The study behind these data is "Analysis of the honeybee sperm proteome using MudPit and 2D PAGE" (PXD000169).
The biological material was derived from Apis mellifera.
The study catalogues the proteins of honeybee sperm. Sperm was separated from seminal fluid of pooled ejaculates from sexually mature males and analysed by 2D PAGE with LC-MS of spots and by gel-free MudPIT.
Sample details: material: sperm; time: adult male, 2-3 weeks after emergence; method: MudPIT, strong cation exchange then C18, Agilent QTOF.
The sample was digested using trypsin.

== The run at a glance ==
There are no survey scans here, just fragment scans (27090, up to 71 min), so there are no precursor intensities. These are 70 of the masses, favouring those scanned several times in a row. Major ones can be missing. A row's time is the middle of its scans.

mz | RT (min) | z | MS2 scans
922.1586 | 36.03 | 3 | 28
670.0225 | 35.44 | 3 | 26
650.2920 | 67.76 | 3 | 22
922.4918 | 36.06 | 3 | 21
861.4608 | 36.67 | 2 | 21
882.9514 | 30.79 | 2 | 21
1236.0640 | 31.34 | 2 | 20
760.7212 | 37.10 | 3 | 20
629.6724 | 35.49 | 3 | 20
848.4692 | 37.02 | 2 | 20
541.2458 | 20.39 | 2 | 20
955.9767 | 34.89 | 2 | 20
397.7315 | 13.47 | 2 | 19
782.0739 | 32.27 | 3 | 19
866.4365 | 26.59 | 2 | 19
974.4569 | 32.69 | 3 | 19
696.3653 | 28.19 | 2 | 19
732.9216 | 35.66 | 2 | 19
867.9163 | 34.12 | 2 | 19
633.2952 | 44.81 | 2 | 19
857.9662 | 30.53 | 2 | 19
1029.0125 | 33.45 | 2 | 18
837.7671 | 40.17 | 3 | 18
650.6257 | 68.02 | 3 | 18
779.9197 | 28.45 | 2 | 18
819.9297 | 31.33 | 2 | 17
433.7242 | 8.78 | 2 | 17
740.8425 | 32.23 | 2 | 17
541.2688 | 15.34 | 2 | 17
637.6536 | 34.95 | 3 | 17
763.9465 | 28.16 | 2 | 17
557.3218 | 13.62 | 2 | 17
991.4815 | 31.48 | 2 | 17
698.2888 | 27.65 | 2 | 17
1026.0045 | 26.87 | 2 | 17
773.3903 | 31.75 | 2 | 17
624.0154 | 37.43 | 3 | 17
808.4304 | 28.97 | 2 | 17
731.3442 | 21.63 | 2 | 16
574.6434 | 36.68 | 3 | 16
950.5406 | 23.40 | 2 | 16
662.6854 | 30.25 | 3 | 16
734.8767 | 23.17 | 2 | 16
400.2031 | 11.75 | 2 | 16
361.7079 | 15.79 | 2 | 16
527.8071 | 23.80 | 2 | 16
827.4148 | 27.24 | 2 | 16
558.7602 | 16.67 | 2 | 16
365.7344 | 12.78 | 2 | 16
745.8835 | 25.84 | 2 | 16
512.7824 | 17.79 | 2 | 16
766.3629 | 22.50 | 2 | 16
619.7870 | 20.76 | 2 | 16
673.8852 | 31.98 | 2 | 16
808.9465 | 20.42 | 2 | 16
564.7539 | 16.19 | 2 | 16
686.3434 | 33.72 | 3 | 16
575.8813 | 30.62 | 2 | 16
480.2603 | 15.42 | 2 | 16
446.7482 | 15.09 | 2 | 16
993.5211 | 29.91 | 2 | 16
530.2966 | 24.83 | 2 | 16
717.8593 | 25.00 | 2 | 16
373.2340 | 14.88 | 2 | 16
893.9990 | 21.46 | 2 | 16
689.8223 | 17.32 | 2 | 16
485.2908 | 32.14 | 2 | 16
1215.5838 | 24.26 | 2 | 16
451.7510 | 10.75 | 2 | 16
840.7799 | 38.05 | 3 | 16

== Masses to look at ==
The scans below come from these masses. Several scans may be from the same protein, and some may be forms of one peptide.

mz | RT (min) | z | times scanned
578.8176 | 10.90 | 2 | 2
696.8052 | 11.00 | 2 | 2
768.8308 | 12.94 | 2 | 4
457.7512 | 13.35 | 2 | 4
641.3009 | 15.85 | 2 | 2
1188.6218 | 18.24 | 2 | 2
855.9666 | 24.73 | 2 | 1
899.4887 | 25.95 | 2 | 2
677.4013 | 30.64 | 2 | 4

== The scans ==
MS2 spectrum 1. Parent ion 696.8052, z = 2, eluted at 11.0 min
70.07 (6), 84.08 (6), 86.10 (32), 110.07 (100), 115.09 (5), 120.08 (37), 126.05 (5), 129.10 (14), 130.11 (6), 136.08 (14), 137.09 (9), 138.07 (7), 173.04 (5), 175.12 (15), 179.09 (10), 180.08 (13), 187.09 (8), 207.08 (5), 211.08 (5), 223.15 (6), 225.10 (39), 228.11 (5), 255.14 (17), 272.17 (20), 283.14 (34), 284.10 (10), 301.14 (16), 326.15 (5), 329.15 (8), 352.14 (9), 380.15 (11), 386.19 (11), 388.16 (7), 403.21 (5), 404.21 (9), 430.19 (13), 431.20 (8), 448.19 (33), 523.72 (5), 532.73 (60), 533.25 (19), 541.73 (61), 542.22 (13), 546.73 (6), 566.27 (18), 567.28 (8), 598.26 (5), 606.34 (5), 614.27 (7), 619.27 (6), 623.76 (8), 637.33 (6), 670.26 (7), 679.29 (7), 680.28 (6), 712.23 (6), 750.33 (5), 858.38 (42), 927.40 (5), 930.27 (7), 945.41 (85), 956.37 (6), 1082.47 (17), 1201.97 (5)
Matched peaks:
- H immonium, 110.07
- y7, 945.41
- y8^2, 541.73
- y8-H2O^2, 532.73
- y6, 858.38
- F immonium, 120.08
- a2, 283.14
- b3, 448.19
- y2, 272.17
- y4, 566.27
- y2-NH3, 255.14
- y8, 1082.47
- y1, 175.12
- b3-H2O, 430.19
- y3-NH3, 386.19
- internal-SYE, 380.15
- y9-H2O^2, 614.27
- internal-YHS, 388.16
- P immonium, 70.07
- b5-H2O, 680.28
- y3, 403.21
- y7-H2O, 927.40
Top hit: FYHSYEYMPR
Conf.: 99%

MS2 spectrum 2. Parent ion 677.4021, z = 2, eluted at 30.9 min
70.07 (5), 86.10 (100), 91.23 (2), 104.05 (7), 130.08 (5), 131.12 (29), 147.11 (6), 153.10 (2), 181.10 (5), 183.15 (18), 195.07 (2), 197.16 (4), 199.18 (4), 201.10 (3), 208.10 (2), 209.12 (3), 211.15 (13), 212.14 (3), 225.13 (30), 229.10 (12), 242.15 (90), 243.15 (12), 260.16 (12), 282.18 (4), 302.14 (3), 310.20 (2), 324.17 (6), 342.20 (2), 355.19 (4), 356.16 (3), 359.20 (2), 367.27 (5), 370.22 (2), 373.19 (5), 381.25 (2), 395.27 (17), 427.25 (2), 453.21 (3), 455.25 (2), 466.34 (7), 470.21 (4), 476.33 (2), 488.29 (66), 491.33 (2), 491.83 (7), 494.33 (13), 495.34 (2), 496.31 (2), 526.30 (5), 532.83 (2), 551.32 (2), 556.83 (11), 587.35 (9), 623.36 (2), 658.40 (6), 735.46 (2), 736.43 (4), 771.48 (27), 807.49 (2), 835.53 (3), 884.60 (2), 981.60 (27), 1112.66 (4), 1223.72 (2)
Matched peaks:
- L/I immonium, 86.10
- b2, 242.15
- y4, 488.29
- b2-NH3, 225.13
- y9, 981.60
- y7, 771.48
- internal-PI-CO, 183.15
- internal-PILA, 395.27
- internal-PI, 211.15
- internal-MP, 229.10
- y10^2, 556.83
- y5, 587.35
- M immonium, 104.05
- y1, 147.11
- y6, 658.40
- y1-NH3, 130.08
- b3, 373.19
- P immonium, 70.07
- b3-H2O, 355.19
- y10, 1112.66
- b3-NH3, 356.16
- b4-NH3, 453.21
- internal-LAVP, 381.25
- y9^2, 491.33
- y8, 884.60
- y11-NH3, 1223.72
Top hit: LQMPILAVPMIK
Conf.: 99%

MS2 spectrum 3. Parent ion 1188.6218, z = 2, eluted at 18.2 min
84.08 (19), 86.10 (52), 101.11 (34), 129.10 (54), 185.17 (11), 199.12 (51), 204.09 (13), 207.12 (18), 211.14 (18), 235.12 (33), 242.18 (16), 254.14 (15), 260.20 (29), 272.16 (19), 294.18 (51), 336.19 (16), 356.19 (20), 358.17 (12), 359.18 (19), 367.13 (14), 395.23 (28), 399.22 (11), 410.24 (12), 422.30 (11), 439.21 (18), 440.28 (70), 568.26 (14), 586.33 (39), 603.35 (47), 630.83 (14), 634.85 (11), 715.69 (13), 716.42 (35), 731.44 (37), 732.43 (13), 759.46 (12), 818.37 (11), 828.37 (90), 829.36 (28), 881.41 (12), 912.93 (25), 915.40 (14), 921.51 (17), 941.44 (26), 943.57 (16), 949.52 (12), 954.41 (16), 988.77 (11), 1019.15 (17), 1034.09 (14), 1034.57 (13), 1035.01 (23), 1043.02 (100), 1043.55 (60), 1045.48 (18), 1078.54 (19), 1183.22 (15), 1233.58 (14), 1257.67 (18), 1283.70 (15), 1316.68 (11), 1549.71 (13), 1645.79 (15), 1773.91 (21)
Matched peaks:
- y17^2, 1043.02
- y6, 828.37
- internal-KPTI, 440.28
- y1-H2O, 129.10
- L/I immonium, 86.10
- b5, 603.35
- b5-NH3, 586.33
- b6, 731.44
- K immonium, 101.11
- y6 M+1, 829.36
- y7, 941.44
- y14, 1773.91
- K-NH3 immonium, 84.08
- y3, 439.21
- y13, 1645.79
- y4, 568.26
- y9, 1233.58
Top hit: YKPTIKPTTIEYIPYEEYK
Conf.: 90%

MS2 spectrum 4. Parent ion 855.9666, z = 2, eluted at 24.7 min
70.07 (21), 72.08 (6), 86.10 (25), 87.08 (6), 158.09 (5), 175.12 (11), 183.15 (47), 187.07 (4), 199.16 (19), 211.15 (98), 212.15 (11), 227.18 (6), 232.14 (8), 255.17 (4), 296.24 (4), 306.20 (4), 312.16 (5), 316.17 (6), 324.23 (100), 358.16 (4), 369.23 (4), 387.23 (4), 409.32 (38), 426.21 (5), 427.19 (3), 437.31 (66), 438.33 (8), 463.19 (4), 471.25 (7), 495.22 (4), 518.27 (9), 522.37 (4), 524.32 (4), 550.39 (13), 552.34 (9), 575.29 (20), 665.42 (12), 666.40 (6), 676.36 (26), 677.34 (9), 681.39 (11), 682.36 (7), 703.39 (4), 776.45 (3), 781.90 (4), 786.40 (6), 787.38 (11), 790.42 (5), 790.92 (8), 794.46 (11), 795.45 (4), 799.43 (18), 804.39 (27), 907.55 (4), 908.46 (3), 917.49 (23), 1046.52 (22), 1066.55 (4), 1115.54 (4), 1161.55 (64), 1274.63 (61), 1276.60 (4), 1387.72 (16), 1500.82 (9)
Matched peaks:
- b3, 324.23
- b2, 211.15
- b4, 437.31
- y12, 1161.55
- y13, 1274.63
- a2, 183.15
- a4, 409.32
- y9, 804.39
- y8, 676.36
- L/I immonium, 86.10
- y10, 917.49
- y11, 1046.52
- P immonium, 70.07
- y7, 575.29
- y16^2, 799.43
- y14, 1387.72
- b5, 550.39
- b6, 665.42
- b7, 794.46
- y9-NH3, 787.38
- b2 M+1, 212.15
- internal-PLILDE, 681.39
- y1, 175.12
- y6, 518.27
- y15, 1500.82
- internal-PLILD, 552.34
- y16-NH3^2, 790.92
- y2, 232.14
- internal-ILDE, 471.25
- y9-H2O, 786.40
- internal-LI, 227.18
- y3-NH3, 316.17
- y16-H2O^2, 790.42
- y1-NH3, 158.09
- a3, 296.24
- b7 M+1, 795.45
- internal-LDE, 358.16
- b8, 907.55
- b7-H2O, 776.45
Top hit: IPLILDEIQTGGGATGR
Conf.: 99%

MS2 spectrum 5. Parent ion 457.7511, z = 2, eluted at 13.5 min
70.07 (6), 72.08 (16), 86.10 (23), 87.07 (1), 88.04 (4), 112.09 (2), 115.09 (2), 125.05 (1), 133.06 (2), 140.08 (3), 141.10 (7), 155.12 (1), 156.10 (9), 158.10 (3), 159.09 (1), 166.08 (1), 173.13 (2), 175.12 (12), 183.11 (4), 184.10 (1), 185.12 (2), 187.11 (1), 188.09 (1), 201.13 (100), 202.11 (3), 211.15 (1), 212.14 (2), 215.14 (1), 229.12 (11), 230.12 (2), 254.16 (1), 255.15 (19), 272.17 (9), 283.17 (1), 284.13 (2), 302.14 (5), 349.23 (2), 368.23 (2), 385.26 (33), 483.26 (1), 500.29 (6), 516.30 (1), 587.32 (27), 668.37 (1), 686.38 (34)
Matched peaks:
- a2, 201.13
- y6, 686.38
- y3, 385.26
- y5, 587.32
- L/I immonium, 86.10
- y2-NH3, 255.15
- V immonium, 72.08
- y1, 175.12
- b2, 229.12
- y2, 272.17
- y4, 500.29
- internal-VSD, 302.14
- a1, 88.04
- y1-NH3, 158.10
- R-NH3 immonium, 112.09
- internal-VSD-H2O, 284.13
- y3-NH3, 368.23
- internal-VS, 187.11
- y2-H2O, 254.16
- y6-H2O, 668.37
- y4-NH3, 483.26
Top hit: DIVSDLPR
Conf.: 99%

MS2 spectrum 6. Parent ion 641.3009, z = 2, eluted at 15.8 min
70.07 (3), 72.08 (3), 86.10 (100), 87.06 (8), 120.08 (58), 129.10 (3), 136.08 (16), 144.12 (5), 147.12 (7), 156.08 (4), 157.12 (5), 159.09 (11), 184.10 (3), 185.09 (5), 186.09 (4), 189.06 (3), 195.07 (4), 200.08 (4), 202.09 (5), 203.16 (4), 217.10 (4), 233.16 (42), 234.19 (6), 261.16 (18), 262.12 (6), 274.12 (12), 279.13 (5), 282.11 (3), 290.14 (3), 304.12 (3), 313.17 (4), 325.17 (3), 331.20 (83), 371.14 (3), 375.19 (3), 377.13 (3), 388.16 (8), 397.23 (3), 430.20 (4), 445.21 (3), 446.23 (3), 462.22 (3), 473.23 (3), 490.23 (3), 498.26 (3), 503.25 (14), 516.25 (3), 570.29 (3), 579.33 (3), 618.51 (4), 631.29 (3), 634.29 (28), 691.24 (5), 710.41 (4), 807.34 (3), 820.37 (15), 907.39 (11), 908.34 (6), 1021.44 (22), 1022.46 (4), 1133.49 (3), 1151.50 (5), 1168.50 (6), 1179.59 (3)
Matched peaks:
- L/I immonium, 86.10
- y3, 331.20
- F immonium, 120.08
- a2, 233.16
- y6, 634.29
- y9, 1021.44
- b2, 261.16
- y7, 820.37
- y5, 503.25
- internal-SW, 274.12
- y8, 907.39
- W immonium, 159.09
- N immonium, 87.06
- internal-NSW, 388.16
- y1, 147.12
- y10, 1168.50
- internal-FN, 262.12
- internal-NS, 202.09
- internal-PS, 185.09
- y10-NH3, 1151.50
- y4, 446.23
- y1-H2O, 129.10
- P immonium, 70.07
- b5-NH3, 631.29
- b4-NH3, 445.21
Top hit: IFNSWMGDPSK
Conf.: 99%

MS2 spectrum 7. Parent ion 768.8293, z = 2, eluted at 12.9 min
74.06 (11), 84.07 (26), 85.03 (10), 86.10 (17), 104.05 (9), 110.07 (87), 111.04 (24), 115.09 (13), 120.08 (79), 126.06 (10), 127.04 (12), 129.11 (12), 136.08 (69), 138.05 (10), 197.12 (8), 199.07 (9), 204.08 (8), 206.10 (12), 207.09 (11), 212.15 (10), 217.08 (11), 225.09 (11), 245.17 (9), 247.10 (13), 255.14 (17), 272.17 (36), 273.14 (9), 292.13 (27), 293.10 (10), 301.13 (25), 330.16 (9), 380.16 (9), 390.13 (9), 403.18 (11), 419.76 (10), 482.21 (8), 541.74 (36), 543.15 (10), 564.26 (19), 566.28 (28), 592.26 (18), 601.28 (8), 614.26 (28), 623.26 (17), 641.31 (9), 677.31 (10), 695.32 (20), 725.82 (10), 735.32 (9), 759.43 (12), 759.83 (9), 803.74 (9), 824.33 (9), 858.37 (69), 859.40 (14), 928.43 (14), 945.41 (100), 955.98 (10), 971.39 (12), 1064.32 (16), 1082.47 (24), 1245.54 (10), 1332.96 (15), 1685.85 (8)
Relative to scan 1, this peptide measures about 144.05 Da heavier. Recurring here: scan 1's y2, y4, y6, y7, y8 and y8^2.
Matched peaks:
- y7, 945.41
- H immonium, 110.07
- F immonium, 120.08
- Y immonium, 136.08
- y6, 858.37
- y8^2, 541.74
- y2, 272.17
- y9-H2O^2, 614.26
- y4, 566.28
- b3, 292.13
- internal-YH, 301.13
- y8, 1082.47
- y5, 695.32
- a5, 564.26
- b5, 592.26
- y2-NH3, 255.14
- y9^2, 623.26
- b8, 971.39
- internal-HS, 225.09
- internal-HS-H2O, 207.09
- y9, 1245.54
- y5-H2O, 677.31
- precursor-H2O^2, 759.83
- b7-H2O, 824.33
Top hit: SGFYHSYEYMPR
Conf.: 99%

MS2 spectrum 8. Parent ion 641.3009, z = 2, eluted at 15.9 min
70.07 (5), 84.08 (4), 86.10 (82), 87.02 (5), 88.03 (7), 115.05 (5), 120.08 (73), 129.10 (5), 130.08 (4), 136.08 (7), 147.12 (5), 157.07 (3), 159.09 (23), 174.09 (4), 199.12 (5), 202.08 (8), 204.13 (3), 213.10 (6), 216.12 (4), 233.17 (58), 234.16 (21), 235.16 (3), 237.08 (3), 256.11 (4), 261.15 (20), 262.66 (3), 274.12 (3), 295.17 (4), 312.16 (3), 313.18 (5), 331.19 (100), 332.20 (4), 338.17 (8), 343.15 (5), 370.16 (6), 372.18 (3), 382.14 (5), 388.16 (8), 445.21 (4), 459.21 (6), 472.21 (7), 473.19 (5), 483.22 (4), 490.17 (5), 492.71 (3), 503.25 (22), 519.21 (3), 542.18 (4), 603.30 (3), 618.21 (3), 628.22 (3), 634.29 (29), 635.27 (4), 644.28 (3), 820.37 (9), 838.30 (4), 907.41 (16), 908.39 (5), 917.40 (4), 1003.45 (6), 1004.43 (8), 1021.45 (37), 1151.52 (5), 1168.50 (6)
The same precursor as scan 6 and at about the same time. Shared peaks include that scan's y1, y3, y5, y6, y7, y8, y9 and y10.
Matched peaks:
- y3, 331.19
- L/I immonium, 86.10
- F immonium, 120.08
- a2, 233.17
- y9, 1021.45
- y6, 634.29
- W immonium, 159.09
- y5, 503.25
- b2, 261.15
- y8, 907.41
- y7, 820.37
- y9-NH3, 1004.43
- internal-NSW, 388.16
- internal-NS, 202.08
- y9-H2O, 1003.45
- y10, 1168.50
- y1, 147.12
- internal-WMGD, 490.17
- P immonium, 70.07
- y1-H2O, 129.10
- y10-NH3, 1151.52
- y3-H2O, 313.18
- K-NH3 immonium, 84.08
- internal-SW-H2O, 256.11
- y1-NH3, 130.08
- internal-NS-CO, 174.09
- b4-NH3, 445.21
- y3 M+1, 332.20
- internal-SW, 274.12
Top hit: IFNSWMGDPSK
Conf.: 99%

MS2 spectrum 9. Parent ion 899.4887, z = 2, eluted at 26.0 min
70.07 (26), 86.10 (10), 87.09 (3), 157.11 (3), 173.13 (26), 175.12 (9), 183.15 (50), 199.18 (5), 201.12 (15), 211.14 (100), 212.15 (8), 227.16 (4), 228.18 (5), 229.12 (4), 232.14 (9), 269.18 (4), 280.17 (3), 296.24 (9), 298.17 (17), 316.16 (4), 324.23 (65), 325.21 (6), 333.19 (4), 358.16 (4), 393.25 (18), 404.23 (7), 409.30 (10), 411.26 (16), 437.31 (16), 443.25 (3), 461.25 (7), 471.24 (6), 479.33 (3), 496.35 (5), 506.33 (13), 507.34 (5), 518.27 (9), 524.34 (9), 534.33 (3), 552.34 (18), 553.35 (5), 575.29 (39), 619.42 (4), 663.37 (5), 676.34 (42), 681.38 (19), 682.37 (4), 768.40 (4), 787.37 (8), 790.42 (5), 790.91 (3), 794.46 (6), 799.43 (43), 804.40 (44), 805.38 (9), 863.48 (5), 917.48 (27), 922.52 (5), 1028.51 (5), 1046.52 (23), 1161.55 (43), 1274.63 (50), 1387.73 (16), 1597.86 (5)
Against scan 4, this peptide measures about 87.04 Da heavier. The peaks in common include scan 4's y7, y9, y10, y11, y12, y13, y14 and y16^2. Moved by the same mass: that scan's b4 to 524.34 (b5 here).
Matched peaks:
- internal-IP, 211.14
- internal-IPL, 324.23
- internal-IP-CO, 183.15
- y13, 1274.63
- y9, 804.40
- y16^2, 799.43
- y12, 1161.55
- y8, 676.34
- y7, 575.29
- y10, 917.48
- P immonium, 70.07
- a2, 173.13
- y11, 1046.52
- internal-PLILDE, 681.38
- b4-H2O, 393.25
- internal-PLILD, 552.34
- b3, 298.17
- internal-IPLI, 437.31
- b4, 411.26
- y14, 1387.73
- b2, 201.12
- b5-H2O, 506.33
- L/I immonium, 86.10
- y2, 232.14
- y6, 518.27
- b5, 524.34
- y1, 175.12
- y9-NH3, 787.37
- internal-IP M+1, 212.15
- y4, 404.23
- y5, 461.25
- internal-ILDE, 471.24
- b8-H2O, 863.48
- y16, 1597.86
- y16-H2O^2, 790.42
- b5-H2O M+1, 507.34
- y11-H2O, 1028.51
- internal-PLILD M+1, 553.35
- a5, 496.35
- internal-LD, 229.12
- internal-LDE, 358.16
- y3-NH3, 316.16
- b6-H2O, 619.42
- y3, 333.19
- y16-NH3^2, 790.91
- y1-H2O, 157.11
- b3-H2O, 280.17
Top hit: SIPLILDEIQTGGGATGR
Conf.: 99%

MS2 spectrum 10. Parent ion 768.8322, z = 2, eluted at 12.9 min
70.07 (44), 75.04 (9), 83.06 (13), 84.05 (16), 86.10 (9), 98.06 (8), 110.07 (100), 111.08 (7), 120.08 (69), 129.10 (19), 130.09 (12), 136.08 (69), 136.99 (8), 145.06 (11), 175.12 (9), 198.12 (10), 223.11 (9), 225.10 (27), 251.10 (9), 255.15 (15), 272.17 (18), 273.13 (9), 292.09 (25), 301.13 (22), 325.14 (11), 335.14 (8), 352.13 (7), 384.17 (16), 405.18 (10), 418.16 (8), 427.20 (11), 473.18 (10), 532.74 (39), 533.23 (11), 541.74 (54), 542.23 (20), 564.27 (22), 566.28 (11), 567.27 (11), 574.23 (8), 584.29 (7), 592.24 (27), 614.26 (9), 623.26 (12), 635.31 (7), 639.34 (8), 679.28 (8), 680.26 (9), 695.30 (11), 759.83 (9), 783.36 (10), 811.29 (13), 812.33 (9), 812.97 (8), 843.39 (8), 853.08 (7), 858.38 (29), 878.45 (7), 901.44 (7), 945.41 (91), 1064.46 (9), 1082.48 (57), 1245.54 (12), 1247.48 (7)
Same precursor as scan 7 and at about the same time. The peaks in common include that scan's y4, y5, y6, y7, y8, y8^2, y9 and y9^2.
Matched peaks:
- H immonium, 110.07
- y7, 945.41
- F immonium, 120.08
- Y immonium, 136.08
- y8, 1082.48
- y8^2, 541.74
- P immonium, 70.07
- y8-H2O^2, 532.74
- y6, 858.38
- b5, 592.24
- internal-HS, 225.10
- internal-YH, 301.13
- y2, 272.17
- E-H2O immonium, 84.05
- y2-NH3, 255.15
- y9^2, 623.26
- y9, 1245.54
- b2, 145.06
- y8-NH3^2, 533.23
- y4, 566.28
- y5, 695.30
- y8-H2O, 1064.46
- internal-SY-CO, 223.11
- precursor-H2O^2, 759.83
- y1, 175.12
- internal-SY, 251.10
- y9-H2O^2, 614.26
- b5-H2O, 574.23
- b6, 679.28
- b10-H2O, 1247.48
Top hit: SGFYHSYEYMPR
Conf.: 99%

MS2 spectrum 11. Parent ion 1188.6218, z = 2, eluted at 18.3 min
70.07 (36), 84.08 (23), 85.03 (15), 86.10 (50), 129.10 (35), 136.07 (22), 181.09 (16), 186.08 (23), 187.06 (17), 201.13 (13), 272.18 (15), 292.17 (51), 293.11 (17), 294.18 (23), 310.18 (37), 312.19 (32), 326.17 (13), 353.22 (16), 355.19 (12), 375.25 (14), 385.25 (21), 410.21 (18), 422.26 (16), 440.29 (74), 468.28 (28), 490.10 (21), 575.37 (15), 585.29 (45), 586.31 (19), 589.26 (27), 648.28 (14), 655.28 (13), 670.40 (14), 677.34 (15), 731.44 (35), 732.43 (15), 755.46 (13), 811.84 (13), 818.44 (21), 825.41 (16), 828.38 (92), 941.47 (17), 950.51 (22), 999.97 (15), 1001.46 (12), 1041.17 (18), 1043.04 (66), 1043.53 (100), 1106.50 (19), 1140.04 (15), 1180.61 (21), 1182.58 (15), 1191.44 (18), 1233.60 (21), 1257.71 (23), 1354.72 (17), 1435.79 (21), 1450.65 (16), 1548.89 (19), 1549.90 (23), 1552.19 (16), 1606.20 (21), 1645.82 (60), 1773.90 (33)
Same precursor as scan 3 and at about the same time. The peaks in common include that scan's b6, y6, y9, y13, y14 and y17^2.
Matched peaks:
- y17^2 M+1, 1043.53
- y6, 828.38
- internal-KPTI, 440.29
- y17^2, 1043.04
- y13, 1645.82
- b2, 292.17
- L/I immonium, 86.10
- y2, 310.18
- P immonium, 70.07
- b6, 731.44
- y14, 1773.90
- internal-PTI, 312.19
- b13 M+1, 1549.90
- K-NH3 immonium, 84.08
- Y immonium, 136.07
- y9, 1233.60
- b12, 1435.79
- b13, 1548.89
- b5-NH3, 586.31
- y7, 941.47
- b6 M+1, 732.43
Top hit: YKPTIKPTTIEYIPYEEYK
Conf.: 90%

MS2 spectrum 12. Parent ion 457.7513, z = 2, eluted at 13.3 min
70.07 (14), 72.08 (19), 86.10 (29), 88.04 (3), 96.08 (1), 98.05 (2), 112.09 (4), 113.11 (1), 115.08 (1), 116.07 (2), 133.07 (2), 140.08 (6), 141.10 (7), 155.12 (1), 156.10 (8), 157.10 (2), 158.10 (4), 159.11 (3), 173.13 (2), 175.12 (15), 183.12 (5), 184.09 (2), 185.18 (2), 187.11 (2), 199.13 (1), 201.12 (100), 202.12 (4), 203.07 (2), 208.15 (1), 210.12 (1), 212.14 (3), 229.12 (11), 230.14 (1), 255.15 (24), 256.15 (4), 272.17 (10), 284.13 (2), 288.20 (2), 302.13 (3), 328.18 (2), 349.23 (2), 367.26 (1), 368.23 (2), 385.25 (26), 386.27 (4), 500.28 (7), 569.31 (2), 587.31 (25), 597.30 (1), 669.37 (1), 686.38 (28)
The same precursor as scan 5 and at about the same time. Recurring here: scan 5's b2, y1, y2, y3, y4, y5 and y6.
Matched peaks:
- a2, 201.12
- L/I immonium, 86.10
- y6, 686.38
- y3, 385.25
- y5, 587.31
- y2-NH3, 255.15
- V immonium, 72.08
- y1, 175.12
- P immonium, 70.07
- b2, 229.12
- y2, 272.17
- y4, 500.28
- R-NH3 immonium, 112.09
- a2 M+1, 202.12
- y2-NH3 M+1, 256.15
- internal-VSD, 302.13
- a1, 88.04
- internal-VS-CO, 159.11
- y5-H2O, 569.31
- internal-VSD-H2O, 284.13
- internal-VS, 187.11
- y3-NH3, 368.23
- b3, 328.18
- internal-SD, 203.07
- y6-NH3, 669.37
Top hit: DIVSDLPR
Conf.: 99%

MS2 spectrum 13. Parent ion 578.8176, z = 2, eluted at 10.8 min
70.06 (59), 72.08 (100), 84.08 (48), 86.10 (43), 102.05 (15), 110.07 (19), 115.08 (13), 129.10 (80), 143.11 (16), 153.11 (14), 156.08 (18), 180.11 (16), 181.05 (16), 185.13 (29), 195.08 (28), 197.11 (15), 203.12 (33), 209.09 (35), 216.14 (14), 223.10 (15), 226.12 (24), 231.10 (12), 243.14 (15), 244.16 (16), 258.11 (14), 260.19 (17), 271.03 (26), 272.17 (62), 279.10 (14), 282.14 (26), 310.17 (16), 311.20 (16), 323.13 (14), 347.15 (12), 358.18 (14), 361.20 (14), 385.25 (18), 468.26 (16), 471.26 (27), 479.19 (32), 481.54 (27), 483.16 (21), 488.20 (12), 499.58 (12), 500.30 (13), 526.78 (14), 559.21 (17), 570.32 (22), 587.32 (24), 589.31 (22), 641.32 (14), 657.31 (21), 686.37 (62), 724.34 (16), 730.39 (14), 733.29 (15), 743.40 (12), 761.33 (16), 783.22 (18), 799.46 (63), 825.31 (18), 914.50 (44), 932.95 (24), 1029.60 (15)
Relative to scan 12, the neutral mass is about 242.13 Da heavier. Recurring here: that scan's y2, y3, y5 and y6. Moved by the same mass: scan 12's b2 to 471.26 (b4 here), b3 to 570.32 (b5 here).
Matched peaks:
- V immonium, 72.08
- y7, 799.46
- y2, 272.17
- y6, 686.37
- P immonium, 70.06
- K-NH3 immonium, 84.08
- y8, 914.50
- L/I immonium, 86.10
- b4, 471.26
- b2-NH3, 226.12
- y5, 587.32
- b5, 570.32
- y3, 385.25
- b2, 243.14
- b3, 358.18
- y4, 500.30
Top hit: NKDIVSDLPR
Conf.: 99%

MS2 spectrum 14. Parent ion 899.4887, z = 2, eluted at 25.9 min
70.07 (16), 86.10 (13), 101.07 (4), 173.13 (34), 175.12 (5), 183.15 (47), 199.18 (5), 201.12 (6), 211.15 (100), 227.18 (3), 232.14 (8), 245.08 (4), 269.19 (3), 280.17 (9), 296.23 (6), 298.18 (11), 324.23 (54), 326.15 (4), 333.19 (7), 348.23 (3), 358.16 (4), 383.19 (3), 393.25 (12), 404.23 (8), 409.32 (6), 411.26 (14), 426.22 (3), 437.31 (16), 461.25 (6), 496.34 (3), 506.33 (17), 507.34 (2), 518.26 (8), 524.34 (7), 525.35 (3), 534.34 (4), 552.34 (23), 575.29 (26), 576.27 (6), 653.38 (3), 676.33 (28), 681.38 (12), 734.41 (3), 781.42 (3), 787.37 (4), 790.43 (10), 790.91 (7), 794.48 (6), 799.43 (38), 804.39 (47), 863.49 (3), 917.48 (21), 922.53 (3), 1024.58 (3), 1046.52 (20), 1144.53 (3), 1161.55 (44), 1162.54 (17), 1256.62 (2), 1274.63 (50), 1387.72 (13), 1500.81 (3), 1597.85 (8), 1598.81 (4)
Same precursor as scan 9 and at about the same time. Recurring here: that scan's y9, y10, y11, y12, y13, y14, y16 and y16^2.
Matched peaks:
- internal-IP, 211.15
- internal-IPL, 324.23
- y13, 1274.63
- y9, 804.39
- internal-IP-CO, 183.15
- y12, 1161.55
- y16^2, 799.43
- a2, 173.13
- y8, 676.33
- y7, 575.29
- internal-PLILD, 552.34
- y10, 917.48
- y11, 1046.52
- b5-H2O, 506.33
- y12 M+1, 1162.54
- internal-IPLI, 437.31
- P immonium, 70.07
- b4, 411.26
- L/I immonium, 86.10
- y14, 1387.72
- internal-PLILDE, 681.38
- b4-H2O, 393.25
- b3, 298.18
- y16-H2O^2, 790.43
- b3-H2O, 280.17
- y2, 232.14
- y6, 518.26
- y16, 1597.85
- y4, 404.23
- b5, 524.34
- y3, 333.19
- y16-NH3^2, 790.91
- y5, 461.25
- b2, 201.12
- y1, 175.12
- internal-LI-CO, 199.18
- y9-NH3, 787.37
- internal-LDE, 358.16
- Q immonium, 101.07
- y12-NH3, 1144.53
- internal-LI, 227.18
- b5 M+1, 525.35
- b8-H2O, 863.49
- y15, 1500.81
- a5, 496.34
- b5-H2O M+1, 507.34
- y13-H2O, 1256.62
Top hit: SIPLILDEIQTGGGATGR
Conf.: 99%

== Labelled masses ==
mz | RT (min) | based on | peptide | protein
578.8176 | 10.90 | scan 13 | NKDIVSDLPR | Uncharacterized protein LOC113218531 (A0A7M7MV22)
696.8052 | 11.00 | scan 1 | FYHSYEYMPR | 4-aminobutyrate aminotransferase, mitochondrial isoform X2 (A0A7M7R9N0)
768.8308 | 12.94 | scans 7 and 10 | SGFYHSYEYMPR | 4-aminobutyrate aminotransferase, mitochondrial isoform X2 (A0A7M7R9N0)
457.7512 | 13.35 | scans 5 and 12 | DIVSDLPR | Uncharacterized protein LOC113218531 (A0A7M7MV22)
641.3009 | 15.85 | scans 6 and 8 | IFNSWMGDPSK | 4-aminobutyrate aminotransferase, mitochondrial isoform X2 (A0A7M7R9N0)
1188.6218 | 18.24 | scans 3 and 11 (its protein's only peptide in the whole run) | YKPTIKPTTIEYIPYEEYK | Protein AF-9-like (A0A7M7MTY8) (rests on one peptide)
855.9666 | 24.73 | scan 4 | IPLILDEIQTGGGATGR | 4-aminobutyrate aminotransferase, mitochondrial isoform X2 (A0A7M7R9N0)
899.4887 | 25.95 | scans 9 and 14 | SIPLILDEIQTGGGATGR | 4-aminobutyrate aminotransferase, mitochondrial isoform X2 (A0A7M7R9N0)
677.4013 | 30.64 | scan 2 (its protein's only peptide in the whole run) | LQMPILAVPMIK | Vesicular glutamate transporter 2.1 isoform X1 (A0A7M7H1A1) (rests on one peptide)

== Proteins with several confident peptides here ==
- Scans 1, 4, 6, 7, 8, 9, 10 and 14: 5 peptides of 4-aminobutyrate aminotransferase, mitochondrial isoform X2 (412177, A0A7M7R9N0). These scans cover residues 311-328, 353-364 and 369-379 of its 493 residues.
- Scans 5, 12 and 13: 2 peptides of Uncharacterized protein LOC113218531 (LOC113218531, A0A7M7MV22). These scans cover residues 216-225 of its 229 residues.